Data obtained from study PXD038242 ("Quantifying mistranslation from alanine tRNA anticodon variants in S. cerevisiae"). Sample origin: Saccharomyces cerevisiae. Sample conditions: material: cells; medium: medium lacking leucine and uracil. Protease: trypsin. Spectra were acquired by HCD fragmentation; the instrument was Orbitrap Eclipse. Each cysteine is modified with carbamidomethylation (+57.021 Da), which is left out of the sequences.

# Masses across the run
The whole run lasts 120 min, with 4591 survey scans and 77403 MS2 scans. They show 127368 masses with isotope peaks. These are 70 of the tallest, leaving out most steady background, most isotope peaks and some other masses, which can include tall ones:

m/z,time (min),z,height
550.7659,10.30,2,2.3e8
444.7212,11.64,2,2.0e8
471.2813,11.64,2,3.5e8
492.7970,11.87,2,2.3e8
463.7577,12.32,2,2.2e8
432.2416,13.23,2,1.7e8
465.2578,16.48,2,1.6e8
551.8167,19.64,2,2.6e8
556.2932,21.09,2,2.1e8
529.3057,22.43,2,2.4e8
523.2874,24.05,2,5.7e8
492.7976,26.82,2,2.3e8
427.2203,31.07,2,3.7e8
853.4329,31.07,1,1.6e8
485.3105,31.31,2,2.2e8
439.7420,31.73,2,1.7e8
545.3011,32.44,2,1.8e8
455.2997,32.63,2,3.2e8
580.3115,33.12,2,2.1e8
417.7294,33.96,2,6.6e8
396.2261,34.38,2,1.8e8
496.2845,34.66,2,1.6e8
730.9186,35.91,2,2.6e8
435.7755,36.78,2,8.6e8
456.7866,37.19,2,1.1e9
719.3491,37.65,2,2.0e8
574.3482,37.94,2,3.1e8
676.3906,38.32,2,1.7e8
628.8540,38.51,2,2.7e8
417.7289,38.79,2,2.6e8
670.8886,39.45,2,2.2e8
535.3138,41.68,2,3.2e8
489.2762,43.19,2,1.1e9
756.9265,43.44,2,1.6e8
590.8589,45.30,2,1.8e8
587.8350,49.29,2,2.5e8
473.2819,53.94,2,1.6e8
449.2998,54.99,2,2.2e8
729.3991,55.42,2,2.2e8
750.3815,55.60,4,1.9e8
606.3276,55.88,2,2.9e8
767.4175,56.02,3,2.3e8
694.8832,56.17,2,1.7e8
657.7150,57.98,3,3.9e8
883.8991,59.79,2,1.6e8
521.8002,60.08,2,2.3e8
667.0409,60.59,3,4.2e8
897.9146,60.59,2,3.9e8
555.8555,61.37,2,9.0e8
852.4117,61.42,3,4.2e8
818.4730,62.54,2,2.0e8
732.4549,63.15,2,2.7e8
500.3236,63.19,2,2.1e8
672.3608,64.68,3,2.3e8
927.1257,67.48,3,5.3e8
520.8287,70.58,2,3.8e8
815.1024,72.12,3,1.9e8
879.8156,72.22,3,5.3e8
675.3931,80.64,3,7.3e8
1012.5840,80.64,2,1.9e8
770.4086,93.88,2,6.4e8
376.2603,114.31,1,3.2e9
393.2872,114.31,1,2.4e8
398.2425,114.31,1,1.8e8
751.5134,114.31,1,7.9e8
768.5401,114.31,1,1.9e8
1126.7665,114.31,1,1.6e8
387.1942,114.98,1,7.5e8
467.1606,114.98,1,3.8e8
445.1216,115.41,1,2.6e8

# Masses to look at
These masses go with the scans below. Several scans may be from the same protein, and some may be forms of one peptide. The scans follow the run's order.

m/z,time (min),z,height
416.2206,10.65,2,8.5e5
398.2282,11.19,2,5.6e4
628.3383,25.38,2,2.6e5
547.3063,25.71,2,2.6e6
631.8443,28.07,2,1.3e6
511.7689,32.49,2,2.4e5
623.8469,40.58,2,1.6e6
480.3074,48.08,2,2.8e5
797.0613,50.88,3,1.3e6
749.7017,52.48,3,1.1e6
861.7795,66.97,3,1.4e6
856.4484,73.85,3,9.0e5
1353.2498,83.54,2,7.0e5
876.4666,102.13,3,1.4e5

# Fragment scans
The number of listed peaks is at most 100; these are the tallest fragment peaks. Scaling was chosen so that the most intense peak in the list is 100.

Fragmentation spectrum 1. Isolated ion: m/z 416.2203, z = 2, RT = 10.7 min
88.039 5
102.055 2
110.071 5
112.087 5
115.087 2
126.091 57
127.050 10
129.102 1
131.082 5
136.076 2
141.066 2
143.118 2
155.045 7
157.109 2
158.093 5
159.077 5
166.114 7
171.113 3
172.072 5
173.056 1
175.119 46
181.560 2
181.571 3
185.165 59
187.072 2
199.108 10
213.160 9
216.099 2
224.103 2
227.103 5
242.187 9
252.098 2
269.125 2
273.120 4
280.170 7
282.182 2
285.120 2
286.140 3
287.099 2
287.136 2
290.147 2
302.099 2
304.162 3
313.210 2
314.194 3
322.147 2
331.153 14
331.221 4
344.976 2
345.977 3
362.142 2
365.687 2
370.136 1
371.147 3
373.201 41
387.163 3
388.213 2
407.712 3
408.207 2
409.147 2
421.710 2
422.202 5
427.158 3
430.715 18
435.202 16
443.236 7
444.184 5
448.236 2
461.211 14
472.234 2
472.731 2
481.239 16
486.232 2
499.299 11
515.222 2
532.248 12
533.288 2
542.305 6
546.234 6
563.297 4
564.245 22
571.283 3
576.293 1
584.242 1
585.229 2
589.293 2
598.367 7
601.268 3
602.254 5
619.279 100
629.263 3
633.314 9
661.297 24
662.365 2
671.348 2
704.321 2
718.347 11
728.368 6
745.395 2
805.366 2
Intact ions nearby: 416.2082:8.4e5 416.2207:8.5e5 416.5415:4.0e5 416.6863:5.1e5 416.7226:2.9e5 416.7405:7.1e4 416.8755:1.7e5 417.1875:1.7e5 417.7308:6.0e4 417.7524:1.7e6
Ions assigned:
619.279 y(6)
185.165 a(2)
175.119 y(1)
461.211 y(4)
532.248 y(5)
718.347 y(7)
213.160 b(2)
88.039 imm D
158.093 y(1)-NH3
112.087 imm R-NH3
602.254 y(6)-NH3
444.184 y(4)-NH3
273.120 y(2)-NH3
601.268 y(6)-H2O
387.163 y(3)-NH3
287.099 int(GND)
216.099 int(SAG)
290.147 y(2)
157.109 y(1)-H2O
282.182 b(3)-H2O
515.222 y(5)-NH3
Peptide call: LVSAGNDR
Certainty: 99%
Alternative assignments: none in contention

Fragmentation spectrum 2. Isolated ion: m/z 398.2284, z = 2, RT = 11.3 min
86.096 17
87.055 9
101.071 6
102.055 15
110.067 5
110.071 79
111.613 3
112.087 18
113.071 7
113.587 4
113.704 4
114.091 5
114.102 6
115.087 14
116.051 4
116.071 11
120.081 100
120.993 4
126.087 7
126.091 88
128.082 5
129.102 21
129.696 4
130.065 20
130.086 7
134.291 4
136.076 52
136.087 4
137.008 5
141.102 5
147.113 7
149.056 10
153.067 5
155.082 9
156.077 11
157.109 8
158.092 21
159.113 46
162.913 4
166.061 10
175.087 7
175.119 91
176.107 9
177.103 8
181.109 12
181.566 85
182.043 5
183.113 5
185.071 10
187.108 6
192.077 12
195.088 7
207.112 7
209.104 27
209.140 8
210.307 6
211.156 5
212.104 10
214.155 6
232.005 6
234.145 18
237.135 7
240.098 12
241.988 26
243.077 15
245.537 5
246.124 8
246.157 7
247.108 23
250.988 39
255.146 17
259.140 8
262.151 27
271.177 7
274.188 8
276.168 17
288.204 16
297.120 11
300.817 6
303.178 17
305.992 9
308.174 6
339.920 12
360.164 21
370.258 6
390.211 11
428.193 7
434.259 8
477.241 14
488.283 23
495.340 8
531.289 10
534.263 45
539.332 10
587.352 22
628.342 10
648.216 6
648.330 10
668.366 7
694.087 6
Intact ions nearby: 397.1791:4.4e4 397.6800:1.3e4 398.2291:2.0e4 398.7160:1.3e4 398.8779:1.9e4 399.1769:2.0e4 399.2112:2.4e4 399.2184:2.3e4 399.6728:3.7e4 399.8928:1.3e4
Ions assigned:
175.119 y(1)
110.071 imm H
209.104 b(2)
488.283 y(4)
587.352 y(5)
158.092 y(1)-NH3
112.087 imm R-NH3
86.096 imm L/I
288.204 y(2)
102.055 imm E
181.109 a(2)
157.109 y(1)-H2O
271.177 y(2)-NH3
308.174 b(3)
Peptide call: AHVAEIR
Certainty: 75%
Alternative assignments: none in contention

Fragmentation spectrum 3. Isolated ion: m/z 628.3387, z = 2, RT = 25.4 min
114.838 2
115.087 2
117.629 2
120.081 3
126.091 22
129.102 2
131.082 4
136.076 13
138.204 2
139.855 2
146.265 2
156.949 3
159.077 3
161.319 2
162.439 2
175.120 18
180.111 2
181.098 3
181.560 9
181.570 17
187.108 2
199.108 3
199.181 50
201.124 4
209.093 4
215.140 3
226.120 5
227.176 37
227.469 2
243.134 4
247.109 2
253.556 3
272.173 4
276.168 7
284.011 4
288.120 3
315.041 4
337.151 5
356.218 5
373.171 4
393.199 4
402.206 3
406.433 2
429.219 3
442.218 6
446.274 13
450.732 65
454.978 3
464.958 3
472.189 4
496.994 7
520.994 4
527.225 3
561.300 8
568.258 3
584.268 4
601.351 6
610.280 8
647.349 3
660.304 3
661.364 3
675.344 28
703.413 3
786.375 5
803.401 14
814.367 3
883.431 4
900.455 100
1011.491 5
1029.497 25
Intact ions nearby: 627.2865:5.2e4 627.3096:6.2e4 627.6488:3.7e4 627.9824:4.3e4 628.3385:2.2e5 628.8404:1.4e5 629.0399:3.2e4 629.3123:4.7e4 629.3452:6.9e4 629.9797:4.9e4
Ions assigned:
900.455 y(7)
450.732 y(7) 2+
199.181 a(2)
227.176 b(2)
675.344 y(5)
1029.497 y(8)
126.091 imm K(ac)-NH3
175.120 y(1)
803.401 y(6)
446.274 y(3)
561.300 y(4)
276.168 y(2)
442.218 y(7)-NH3 2+
226.120 int(PQ)
1011.491 y(8)-H2O
786.375 y(6)-NH3
356.218 b(3)
393.199 y(6)-H2O 2+
883.431 y(7)-NH3
243.134 int(LE)
215.140 int(LE-CO)
402.206 y(6) 2+
Peptide call: LLEPQNDK(ac)TR
Certainty: 99%
Alternative assignments: none in contention

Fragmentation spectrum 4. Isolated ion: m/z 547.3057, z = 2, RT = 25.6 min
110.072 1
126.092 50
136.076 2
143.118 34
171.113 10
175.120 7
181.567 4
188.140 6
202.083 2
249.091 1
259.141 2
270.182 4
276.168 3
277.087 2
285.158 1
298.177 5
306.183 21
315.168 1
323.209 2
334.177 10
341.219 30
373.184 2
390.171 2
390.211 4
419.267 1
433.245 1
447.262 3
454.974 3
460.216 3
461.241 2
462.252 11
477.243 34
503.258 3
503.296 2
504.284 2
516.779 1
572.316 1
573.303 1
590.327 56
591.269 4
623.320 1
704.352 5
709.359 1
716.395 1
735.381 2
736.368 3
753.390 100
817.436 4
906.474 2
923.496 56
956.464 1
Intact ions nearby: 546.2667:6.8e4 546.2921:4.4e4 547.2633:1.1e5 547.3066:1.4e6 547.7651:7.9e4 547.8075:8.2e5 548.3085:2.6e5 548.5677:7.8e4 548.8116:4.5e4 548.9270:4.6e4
Ions assigned:
753.390 y(6)
590.327 y(5)
923.496 y(7)
126.092 imm K(ac)-NH3
143.118 a(2)
477.243 y(4)
341.219 b(3)
306.183 int(K(ac)Y-CO)
462.252 y(7) 2+
171.113 b(2)
334.177 int(K(ac)Y)
175.120 y(1)
270.182 int(VK(ac))
390.211 y(3)
447.262 int(K(ac)YI)
736.368 y(6)-NH3
460.216 y(4)-NH3
276.168 y(2)
504.284 b(4)
735.381 y(6)-H2O
202.083 int(SN)
323.209 b(3)-H2O
259.141 y(2)-NH3
136.076 imm Y
373.184 y(3)-NH3
906.474 y(7)-NH3
573.303 y(5)-NH3
315.168 int(ISN)
572.316 y(5)-H2O
433.245 int(VK(ac)Y)
Peptide call: AVK(ac)YISNTR
Certainty: 99%
Alternative assignments: none in contention

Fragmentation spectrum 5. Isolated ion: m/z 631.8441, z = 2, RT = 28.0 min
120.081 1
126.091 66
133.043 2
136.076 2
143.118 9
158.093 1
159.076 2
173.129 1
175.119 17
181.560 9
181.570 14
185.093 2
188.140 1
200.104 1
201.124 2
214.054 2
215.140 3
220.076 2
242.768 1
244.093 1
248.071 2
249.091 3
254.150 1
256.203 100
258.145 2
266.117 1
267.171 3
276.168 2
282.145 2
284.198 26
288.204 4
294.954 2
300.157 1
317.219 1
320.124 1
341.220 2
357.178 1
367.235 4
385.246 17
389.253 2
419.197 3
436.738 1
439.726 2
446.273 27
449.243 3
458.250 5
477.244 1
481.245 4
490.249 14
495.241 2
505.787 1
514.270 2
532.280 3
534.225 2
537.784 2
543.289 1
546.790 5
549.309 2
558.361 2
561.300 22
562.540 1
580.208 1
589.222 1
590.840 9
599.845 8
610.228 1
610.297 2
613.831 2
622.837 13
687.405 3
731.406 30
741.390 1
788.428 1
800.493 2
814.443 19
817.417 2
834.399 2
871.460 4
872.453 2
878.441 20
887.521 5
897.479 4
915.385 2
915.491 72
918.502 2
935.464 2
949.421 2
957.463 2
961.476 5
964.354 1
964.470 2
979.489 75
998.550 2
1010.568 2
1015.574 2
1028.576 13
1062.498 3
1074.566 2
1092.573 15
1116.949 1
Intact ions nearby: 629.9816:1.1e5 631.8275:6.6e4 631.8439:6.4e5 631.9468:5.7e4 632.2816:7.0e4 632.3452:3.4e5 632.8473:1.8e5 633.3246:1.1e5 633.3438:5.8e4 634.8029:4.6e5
Ions assigned:
256.203 a(2)
979.489 y(8)
915.491 y(8)-CH4SO
126.091 imm K(ac)-NH3
731.406 y(6)
446.273 y(4)
284.198 b(2)
561.300 y(5)
878.441 y(7)
814.443 y(7)-CH4SO
175.119 y(1)
385.246 b(3)
1092.573 y(9)
490.249 y(8) 2+
622.837 precursor-H2O 2+
1028.576 y(9)-CH4SO
143.118 a(1)
599.845 precursor-CH4SO 2+
961.476 y(8)-H2O
458.250 y(8)-CH4SO 2+
546.790 y(9) 2+
288.204 y(2)
481.245 y(8)-H2O 2+
367.235 b(3)-H2O
249.091 int(TM(ox))
215.140 int(LT)
267.171 b(2)-NH3
532.280 b(4)
419.197 int(TM(ox)K(ac))
439.726 y(7) 2+
537.784 y(9)-H2O 2+
514.270 b(4)-H2O
389.253 y(3)
534.225 int(TM(ox)K(ac)D)
1074.566 y(9)-H2O
817.417 b(6)
159.076 int(GT)
158.093 y(1)-NH3
543.289 y(5)-H2O
Peptide call: K(ac)LTM(ox)K(ac)DGTIR
Certainty: 90%
Alternative assignments: none in contention

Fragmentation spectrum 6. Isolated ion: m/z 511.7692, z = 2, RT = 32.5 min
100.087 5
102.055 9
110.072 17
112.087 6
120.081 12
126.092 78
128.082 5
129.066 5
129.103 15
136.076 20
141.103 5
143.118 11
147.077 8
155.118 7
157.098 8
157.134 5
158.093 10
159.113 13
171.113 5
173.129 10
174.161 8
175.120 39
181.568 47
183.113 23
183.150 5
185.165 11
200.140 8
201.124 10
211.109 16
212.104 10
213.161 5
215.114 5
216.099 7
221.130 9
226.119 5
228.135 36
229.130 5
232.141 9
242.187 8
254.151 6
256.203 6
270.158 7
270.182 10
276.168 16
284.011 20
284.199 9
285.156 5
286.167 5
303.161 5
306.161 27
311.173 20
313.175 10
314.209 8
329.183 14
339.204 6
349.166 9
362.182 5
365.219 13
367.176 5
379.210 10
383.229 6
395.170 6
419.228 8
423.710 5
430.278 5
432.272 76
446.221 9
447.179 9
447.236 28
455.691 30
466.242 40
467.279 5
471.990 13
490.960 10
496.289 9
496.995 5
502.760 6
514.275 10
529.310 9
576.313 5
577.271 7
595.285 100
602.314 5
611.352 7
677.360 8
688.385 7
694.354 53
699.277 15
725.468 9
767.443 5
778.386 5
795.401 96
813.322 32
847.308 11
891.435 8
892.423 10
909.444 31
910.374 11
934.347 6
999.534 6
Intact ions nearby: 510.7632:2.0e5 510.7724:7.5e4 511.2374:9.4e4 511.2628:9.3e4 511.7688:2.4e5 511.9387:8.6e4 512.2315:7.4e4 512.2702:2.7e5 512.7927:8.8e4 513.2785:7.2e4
Ions assigned:
595.285 y(5)
795.401 y(7)
694.354 y(6)
466.242 y(4)
175.120 y(1)
228.135 b(2)
909.444 y(8)
311.173 b(3)-H2O
211.109 b(2)-NH3
329.183 b(3)
120.081 imm F
379.210 y(3)
892.423 y(8)-NH3
158.093 y(1)-NH3
446.221 y(8)-H2O 2+
102.055 imm E
232.141 y(2)
891.435 y(8)-H2O
200.140 a(2)
577.271 y(5)-H2O
502.760 precursor-H2O 2+
112.087 imm R-NH3
362.182 y(3)-NH3
215.114 y(2)-NH3
Peptide call: LNTVESFGR
Certainty: 99%
Alternative assignments: none in contention

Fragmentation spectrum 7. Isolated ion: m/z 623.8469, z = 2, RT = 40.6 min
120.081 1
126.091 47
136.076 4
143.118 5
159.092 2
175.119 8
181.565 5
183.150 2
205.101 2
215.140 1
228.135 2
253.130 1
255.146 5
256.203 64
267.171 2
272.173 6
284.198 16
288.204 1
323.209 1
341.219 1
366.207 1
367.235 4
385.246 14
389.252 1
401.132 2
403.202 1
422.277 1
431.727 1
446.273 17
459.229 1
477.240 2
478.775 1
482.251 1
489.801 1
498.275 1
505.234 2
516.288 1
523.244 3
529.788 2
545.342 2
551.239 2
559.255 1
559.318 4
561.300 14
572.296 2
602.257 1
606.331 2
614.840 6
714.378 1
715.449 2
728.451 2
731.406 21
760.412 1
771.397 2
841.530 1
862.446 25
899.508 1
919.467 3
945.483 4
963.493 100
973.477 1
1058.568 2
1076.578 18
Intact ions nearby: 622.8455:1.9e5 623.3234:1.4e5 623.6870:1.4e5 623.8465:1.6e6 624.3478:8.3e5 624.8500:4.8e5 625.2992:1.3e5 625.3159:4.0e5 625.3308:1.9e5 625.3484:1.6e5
Against scan 5, this peptide measures about 15.99 Da lighter. Recurring here: scan 5's b(2), b(3), y(1), y(2), y(3), y(4), y(5) and y(6). Shifted by that mass, divided by the ion's charge: scan 5's b(4) to 516.288, y(7) to 862.446, y(7) 2+ to 431.727, y(8) to 963.493, y(8) 2+ to 482.251.
Ions assigned:
963.493 y(8)
256.203 a(2)
126.091 imm K(ac)-NH3
862.446 y(7)
731.406 y(6)
1076.578 y(9)
446.273 y(4)
284.198 b(2)
561.300 y(5)
385.246 b(3)
175.119 y(1)
614.840 precursor-H2O 2+
143.118 a(1)
945.483 y(8)-H2O
367.235 b(3)-H2O
1058.568 y(9)-H2O
267.171 b(2)-NH3
529.788 y(9)-H2O 2+
482.251 y(8) 2+
288.204 y(2)
431.727 y(7) 2+
403.202 int(TMK(ac))
516.288 b(4)
498.275 b(4)-H2O
215.140 int(LT)
389.252 y(3)
714.378 y(6)-NH3
366.207 y(6) 2+
Peptide call: K(ac)LTMK(ac)DGTIR
Certainty: 90%
Alternative assignments: none in contention

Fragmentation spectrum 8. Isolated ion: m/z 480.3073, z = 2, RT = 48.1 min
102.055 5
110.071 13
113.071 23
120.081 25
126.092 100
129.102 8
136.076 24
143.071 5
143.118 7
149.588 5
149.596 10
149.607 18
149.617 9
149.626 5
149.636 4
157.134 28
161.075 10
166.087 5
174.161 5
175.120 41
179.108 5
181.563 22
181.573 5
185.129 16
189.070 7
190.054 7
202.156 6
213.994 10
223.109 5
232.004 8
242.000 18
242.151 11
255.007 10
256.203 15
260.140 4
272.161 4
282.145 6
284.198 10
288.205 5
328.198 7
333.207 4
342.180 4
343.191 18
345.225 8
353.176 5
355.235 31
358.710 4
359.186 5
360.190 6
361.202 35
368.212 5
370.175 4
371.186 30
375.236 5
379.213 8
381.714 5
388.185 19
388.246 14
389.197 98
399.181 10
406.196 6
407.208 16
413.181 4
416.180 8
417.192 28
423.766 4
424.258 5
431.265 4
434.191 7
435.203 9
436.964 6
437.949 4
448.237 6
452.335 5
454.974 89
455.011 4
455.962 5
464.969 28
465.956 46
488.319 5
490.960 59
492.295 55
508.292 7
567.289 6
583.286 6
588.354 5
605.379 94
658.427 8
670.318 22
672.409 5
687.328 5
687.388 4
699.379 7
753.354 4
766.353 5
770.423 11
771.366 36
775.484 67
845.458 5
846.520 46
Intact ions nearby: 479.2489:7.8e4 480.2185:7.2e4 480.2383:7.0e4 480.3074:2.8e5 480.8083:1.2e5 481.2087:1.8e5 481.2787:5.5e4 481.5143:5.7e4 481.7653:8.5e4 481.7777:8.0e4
Ions assigned:
126.092 imm K(ac)-NH3
605.379 y(4)
775.484 y(5)
492.295 y(3)
846.520 y(6)
175.120 y(1)
355.235 b(3)
157.134 a(2)
120.081 imm F
185.129 b(2)
388.246 y(5) 2+
345.225 y(2)
143.118 imm K(ac)
328.198 y(2)-NH3
588.354 y(4)-NH3
423.766 y(6) 2+
431.265 int(K(ac)LF)
Peptide call: LAK(ac)LFK(ac)R
Certainty: 90%
Alternative assignments: none in contention

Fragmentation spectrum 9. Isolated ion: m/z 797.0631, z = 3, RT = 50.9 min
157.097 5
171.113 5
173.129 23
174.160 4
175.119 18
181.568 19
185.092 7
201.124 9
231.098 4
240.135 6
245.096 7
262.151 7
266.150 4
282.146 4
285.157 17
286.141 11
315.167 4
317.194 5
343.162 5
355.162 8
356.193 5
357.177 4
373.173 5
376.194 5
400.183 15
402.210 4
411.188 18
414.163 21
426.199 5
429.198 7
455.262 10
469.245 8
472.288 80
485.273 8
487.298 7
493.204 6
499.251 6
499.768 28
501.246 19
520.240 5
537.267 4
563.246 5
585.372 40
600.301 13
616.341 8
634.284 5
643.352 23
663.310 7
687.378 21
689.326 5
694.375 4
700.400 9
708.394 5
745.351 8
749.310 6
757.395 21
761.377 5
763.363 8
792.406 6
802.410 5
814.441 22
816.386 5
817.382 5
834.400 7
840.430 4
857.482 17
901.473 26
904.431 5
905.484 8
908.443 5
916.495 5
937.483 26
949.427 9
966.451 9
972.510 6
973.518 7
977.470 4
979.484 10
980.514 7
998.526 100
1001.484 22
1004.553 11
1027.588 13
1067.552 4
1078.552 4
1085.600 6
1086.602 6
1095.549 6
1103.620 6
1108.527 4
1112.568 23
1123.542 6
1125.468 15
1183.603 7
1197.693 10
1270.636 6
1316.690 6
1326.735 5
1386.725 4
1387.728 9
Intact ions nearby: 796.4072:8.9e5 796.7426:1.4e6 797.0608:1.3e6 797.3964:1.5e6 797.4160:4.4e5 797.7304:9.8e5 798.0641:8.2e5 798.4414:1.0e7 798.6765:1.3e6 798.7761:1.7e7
Ions assigned: none made
Peptide call: none found

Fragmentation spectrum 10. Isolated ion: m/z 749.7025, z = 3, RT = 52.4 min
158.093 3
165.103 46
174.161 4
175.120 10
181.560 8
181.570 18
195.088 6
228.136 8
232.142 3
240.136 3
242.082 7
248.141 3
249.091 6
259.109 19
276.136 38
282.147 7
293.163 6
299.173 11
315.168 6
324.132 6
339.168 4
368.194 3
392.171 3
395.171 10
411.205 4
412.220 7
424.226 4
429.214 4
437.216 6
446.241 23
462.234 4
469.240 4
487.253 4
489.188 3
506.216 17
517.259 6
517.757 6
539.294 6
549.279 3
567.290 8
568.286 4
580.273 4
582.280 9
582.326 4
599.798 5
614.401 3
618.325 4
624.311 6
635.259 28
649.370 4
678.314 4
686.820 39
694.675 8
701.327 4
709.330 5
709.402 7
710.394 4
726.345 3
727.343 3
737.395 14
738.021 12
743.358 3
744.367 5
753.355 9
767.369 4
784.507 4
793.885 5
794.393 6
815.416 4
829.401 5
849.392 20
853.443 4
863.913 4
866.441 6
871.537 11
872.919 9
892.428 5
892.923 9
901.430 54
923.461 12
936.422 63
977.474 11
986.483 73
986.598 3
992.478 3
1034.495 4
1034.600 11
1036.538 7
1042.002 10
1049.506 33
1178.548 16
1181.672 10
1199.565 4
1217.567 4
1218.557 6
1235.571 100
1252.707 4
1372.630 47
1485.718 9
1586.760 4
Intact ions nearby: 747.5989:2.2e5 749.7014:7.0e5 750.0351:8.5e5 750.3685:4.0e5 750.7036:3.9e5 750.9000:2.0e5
Ions assigned:
1235.571 y(11)
986.483 y(18) 2+
936.422 y(8)
901.430 y(17) 2+
1372.630 y(12)
686.820 y(12) 2+
276.136 b(2)
1049.506 y(9)
635.259 y(5)
446.241 b(3)
849.392 y(7)
259.109 b(2)-NH3
506.216 y(4)
1178.548 y(10)
299.173 int(QK(ac))
977.474 y(18)-H2O 2+
175.120 y(1)
1042.002 y(19)-NH3 2+
1485.718 y(13)
892.923 y(17)-NH3 2+
872.919 y(16) 2+
228.136 int(K(ac)G)
794.393 y(14) 2+ isotope
195.088 int(HG)
437.216 int(LHGE)
324.132 int(HGE)
315.168 int(K(ac)GS)
829.401 y(15) 2+
599.798 b(11) 2+
892.428 y(17)-H2O 2+
744.367 b(7)-H2O
793.885 y(14) 2+
863.913 y(16)-H2O 2+
1586.760 y(14)
1217.567 y(11)-H2O
429.214 b(3)-NH3
248.141 a(2)
392.171 y(3)
743.358 y(13) 2+
489.188 y(4)-NH3
158.093 y(1)-NH3
232.142 y(2)
Peptide call: FQK(ac)GSATLHGEISTLENCGR
Certainty: 99%
Alternative assignments: none in contention

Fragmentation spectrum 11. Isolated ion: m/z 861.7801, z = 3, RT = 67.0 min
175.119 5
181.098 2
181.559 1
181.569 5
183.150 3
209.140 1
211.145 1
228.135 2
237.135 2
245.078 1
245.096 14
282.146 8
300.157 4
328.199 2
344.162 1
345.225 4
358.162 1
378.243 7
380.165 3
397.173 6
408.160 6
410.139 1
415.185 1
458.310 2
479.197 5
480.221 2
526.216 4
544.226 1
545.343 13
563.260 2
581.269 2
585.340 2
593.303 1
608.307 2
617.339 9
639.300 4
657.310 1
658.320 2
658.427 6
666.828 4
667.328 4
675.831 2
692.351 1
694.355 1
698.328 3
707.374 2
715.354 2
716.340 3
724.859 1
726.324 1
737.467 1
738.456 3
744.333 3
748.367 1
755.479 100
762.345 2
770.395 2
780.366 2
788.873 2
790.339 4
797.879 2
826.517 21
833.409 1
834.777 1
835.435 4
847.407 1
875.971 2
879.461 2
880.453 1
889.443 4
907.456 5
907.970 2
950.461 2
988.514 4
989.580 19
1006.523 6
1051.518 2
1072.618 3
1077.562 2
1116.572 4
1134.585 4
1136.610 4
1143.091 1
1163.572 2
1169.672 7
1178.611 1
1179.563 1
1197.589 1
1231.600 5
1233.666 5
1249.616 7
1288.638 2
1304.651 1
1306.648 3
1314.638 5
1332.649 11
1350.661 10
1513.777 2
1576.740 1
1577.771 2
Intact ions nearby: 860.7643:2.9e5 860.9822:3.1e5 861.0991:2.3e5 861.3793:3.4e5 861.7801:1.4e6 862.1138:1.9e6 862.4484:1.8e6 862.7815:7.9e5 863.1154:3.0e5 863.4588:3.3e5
Ions assigned:
755.479 y(6)
826.517 y(7)
989.580 y(8)
245.096 int(PM(ox))
545.343 y(4)
1332.649 b(11)-H2O
1350.661 b(11)
617.339 y(10) 2+
282.146 b(2)-H2O
378.243 y(6) 2+
1169.672 y(10)-CH4SO
1249.616 b(10)
658.427 y(5)
397.173 b(3)-H2O
408.160 int(PM(ox)Y)
1006.523 b(8)
175.119 y(1)
907.456 b(7)
1233.666 y(10)
1231.600 b(10)-H2O
479.197 int(PM(ox)YA)
988.514 b(8)-H2O
1116.572 b(9)-H2O
526.216 b(4)-H2O
1134.585 b(9)
889.443 b(7)-H2O
300.157 b(2)
639.300 b(5)-H2O
345.225 y(2)
1136.610 y(9)
667.328 b(11)-H2O 2+ isotope
666.828 b(11)-H2O 2+
183.150 int(PI-CO)
1072.618 y(9)-CH4SO
738.456 y(6)-NH3
788.873 b(13)-H2O 2+
797.879 b(13) 2+
480.221 int(HVQD)
675.831 b(11) 2+
585.340 y(10)-CH4SO 2+
328.199 y(2)-NH3
237.135 int(HV)
458.310 y(3)
715.354 b(12)-H2O 2+
879.461 a(7)
770.395 b(6)
228.135 int(VQ)
544.226 b(4)
245.078 int(DE)
211.145 int(PI)
358.162 int(DEL)
657.310 b(5)
737.467 y(6)-H2O
415.185 b(3)
209.140 int(HV-CO)
1576.740 b(13)-H2O
Peptide call: EK(ac)DELLHVQDTPM(ox)YAPISLK(ac)R
Certainty: 90%
Alternative assignments: none in contention

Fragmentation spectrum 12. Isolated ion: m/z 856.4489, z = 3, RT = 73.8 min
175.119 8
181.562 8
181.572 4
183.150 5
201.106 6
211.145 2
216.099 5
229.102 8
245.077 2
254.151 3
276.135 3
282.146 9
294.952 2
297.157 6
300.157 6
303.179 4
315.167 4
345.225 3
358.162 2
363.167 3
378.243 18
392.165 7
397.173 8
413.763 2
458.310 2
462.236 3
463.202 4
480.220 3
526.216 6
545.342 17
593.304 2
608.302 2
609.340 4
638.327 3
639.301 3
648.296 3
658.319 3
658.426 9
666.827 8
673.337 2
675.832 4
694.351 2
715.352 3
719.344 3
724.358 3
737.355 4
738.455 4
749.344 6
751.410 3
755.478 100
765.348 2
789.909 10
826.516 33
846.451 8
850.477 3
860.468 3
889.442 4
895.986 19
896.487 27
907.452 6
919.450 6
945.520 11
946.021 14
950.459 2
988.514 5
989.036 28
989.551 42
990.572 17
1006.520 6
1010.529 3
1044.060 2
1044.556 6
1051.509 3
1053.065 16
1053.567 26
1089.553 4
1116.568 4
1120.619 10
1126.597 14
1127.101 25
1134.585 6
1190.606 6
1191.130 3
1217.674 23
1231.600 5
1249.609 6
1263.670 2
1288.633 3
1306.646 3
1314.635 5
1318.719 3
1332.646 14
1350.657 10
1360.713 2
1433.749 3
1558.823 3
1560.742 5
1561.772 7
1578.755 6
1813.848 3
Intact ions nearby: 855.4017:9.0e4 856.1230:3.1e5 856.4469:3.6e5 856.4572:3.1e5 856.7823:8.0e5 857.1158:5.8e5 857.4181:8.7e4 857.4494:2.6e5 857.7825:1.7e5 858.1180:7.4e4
Compared with scan 11, the neutral mass is about 15.99 Da lighter. Recurring here: scan 11's y(1), y(2), y(3), y(4), y(5), y(6), y(6) 2+ and y(7). Moved by the same mass, divided by the ion's charge: scan 11's y(9) to 1120.619, y(10) to 1217.674, y(10) 2+ to 609.340.
Ions assigned:
755.478 y(6)
826.516 y(7)
1217.674 y(10)
378.243 y(6) 2+
545.342 y(4)
1332.646 b(11)-H2O
1120.619 y(9)
1350.657 b(11)
282.146 b(2)-H2O
658.426 y(5)
397.173 b(3)-H2O
175.119 y(1)
666.827 b(11)-H2O 2+
229.102 int(PM)
392.165 int(PMY)
201.106 int(PM-CO)
526.216 b(4)-H2O
907.452 b(7)
300.157 b(2)
1006.520 b(8)
1134.585 b(9)
1249.609 b(10)
1578.755 b(13)
988.514 b(8)-H2O
183.150 int(PI-CO)
1231.600 b(10)-H2O
1560.742 b(13)-H2O
609.340 y(10) 2+
889.442 b(7)-H2O
675.832 b(11) 2+
1116.568 b(9)-H2O
463.202 int(PMYA)
738.455 y(6)-NH3
480.220 int(HVQD)
715.352 b(12)-H2O 2+
345.225 y(2)
639.301 b(5)-H2O
724.358 b(12) 2+
1318.719 y(11)
1433.749 y(12)
245.077 int(DE)
413.763 y(7) 2+
458.310 y(3)
211.145 int(PI)
673.337 int(PMYAPI)
358.162 int(DEL)
Peptide call: EK(ac)DELLHVQDTPMYAPISLK(ac)R
Certainty: 90%
Alternative assignments: none in contention

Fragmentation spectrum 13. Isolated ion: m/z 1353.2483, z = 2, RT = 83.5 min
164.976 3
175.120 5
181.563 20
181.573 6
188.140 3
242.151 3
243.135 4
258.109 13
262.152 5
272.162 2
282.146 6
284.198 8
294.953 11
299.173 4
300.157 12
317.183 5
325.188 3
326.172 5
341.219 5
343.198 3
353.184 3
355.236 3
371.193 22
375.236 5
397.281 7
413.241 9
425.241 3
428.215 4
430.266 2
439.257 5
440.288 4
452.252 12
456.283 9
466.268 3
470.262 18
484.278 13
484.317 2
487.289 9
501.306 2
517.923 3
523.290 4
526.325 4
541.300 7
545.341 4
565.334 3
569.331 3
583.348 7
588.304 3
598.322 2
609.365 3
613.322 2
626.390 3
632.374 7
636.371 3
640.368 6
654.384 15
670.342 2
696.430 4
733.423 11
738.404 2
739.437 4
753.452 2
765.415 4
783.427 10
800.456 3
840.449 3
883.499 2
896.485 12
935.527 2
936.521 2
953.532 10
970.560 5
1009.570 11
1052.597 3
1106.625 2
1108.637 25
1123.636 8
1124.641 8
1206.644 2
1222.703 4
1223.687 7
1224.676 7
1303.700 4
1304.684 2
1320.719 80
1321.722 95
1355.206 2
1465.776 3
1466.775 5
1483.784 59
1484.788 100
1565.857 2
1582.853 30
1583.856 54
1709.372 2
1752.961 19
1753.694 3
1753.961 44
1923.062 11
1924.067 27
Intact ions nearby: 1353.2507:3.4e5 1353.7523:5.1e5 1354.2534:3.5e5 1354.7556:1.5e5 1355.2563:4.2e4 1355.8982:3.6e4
Ions assigned: none made
Peptide call: no reliable match

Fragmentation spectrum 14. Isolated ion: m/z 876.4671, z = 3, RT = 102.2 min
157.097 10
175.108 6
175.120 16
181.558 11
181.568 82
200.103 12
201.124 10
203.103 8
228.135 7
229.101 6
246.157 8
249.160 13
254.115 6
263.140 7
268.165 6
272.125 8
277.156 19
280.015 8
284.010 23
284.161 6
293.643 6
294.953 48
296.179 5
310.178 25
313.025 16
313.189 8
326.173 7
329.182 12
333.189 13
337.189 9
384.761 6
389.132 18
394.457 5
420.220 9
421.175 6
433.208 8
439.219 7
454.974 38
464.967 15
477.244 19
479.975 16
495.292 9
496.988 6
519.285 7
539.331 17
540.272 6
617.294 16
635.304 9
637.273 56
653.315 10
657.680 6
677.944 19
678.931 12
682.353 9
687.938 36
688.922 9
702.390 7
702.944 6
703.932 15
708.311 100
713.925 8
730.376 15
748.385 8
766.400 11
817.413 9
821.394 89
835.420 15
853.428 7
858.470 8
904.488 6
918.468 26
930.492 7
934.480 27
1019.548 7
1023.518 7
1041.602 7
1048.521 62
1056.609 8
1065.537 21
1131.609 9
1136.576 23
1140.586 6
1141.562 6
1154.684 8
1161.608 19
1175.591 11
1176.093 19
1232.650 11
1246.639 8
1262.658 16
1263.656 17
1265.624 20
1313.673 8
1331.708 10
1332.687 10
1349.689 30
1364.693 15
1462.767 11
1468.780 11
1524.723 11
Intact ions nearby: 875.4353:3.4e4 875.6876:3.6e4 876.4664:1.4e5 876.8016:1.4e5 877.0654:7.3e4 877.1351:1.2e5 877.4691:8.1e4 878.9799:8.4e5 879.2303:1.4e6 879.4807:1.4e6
Ions assigned:
708.311 y(7)
821.394 y(8)
1048.521 y(10)
637.273 y(6)
1349.689 y(13)
934.480 y(9)
1161.608 y(11)
477.244 y(5)
1263.656 y(24) 2+
1262.658 y(12)
175.120 y(1)
835.420 b(8)-H2O
333.189 y(3)
329.182 int(QLS)
1462.767 y(14)
766.400 b(7)
653.315 b(6)
635.304 b(6)-H2O
420.220 y(4)
246.157 y(2)
272.125 b(3)-H2O
313.189 int(IAQ)
203.103 b(2)
748.385 b(7)-H2O
1019.548 b(10)-H2O
853.428 b(8)
175.108 a(2)
Peptide call: TTSYSLLSIAQLSTLNLLACGSSAR
Certainty: 99%
Alternative assignments: none in contention

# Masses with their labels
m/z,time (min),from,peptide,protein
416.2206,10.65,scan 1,LVSAGNDR,YTM1
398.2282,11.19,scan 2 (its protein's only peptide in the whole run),AHVAEIR (uncertain),"TAZ1, if the peptide is right (rests on one peptide)"
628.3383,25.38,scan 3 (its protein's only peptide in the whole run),LLEPQNDK(ac)TR,MRP51 (rests on one peptide)
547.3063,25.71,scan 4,AVK(ac)YISNTR,YTM1
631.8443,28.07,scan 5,K(ac)LTM(ox)K(ac)DGTIR,YTM1
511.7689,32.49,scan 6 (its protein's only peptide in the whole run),LNTVESFGR,ATS1 (rests on one peptide)
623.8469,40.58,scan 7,K(ac)LTMK(ac)DGTIR,YTM1
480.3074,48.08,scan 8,LAK(ac)LFK(ac)R,ZDS2
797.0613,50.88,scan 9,unknown,-
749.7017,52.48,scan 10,FQK(ac)GSATLHGEISTLENCGR,FCY1
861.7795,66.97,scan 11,EK(ac)DELLHVQDTPM(ox)YAPISLK(ac)R,YTM1
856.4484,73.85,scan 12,EK(ac)DELLHVQDTPMYAPISLK(ac)R,YTM1
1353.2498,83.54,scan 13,unknown,-
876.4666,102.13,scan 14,TTSYSLLSIAQLSTLNLLACGSSAR,YTM1

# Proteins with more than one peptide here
- Scans 1, 4, 5, 7, 11, 12 and 14: 5 peptides of Ribosome biogenesis protein YTM1 (YTM1, Q12024). These scans cover residues 16-36, 149-165, 266-275 and 327-351 of its 460 residues.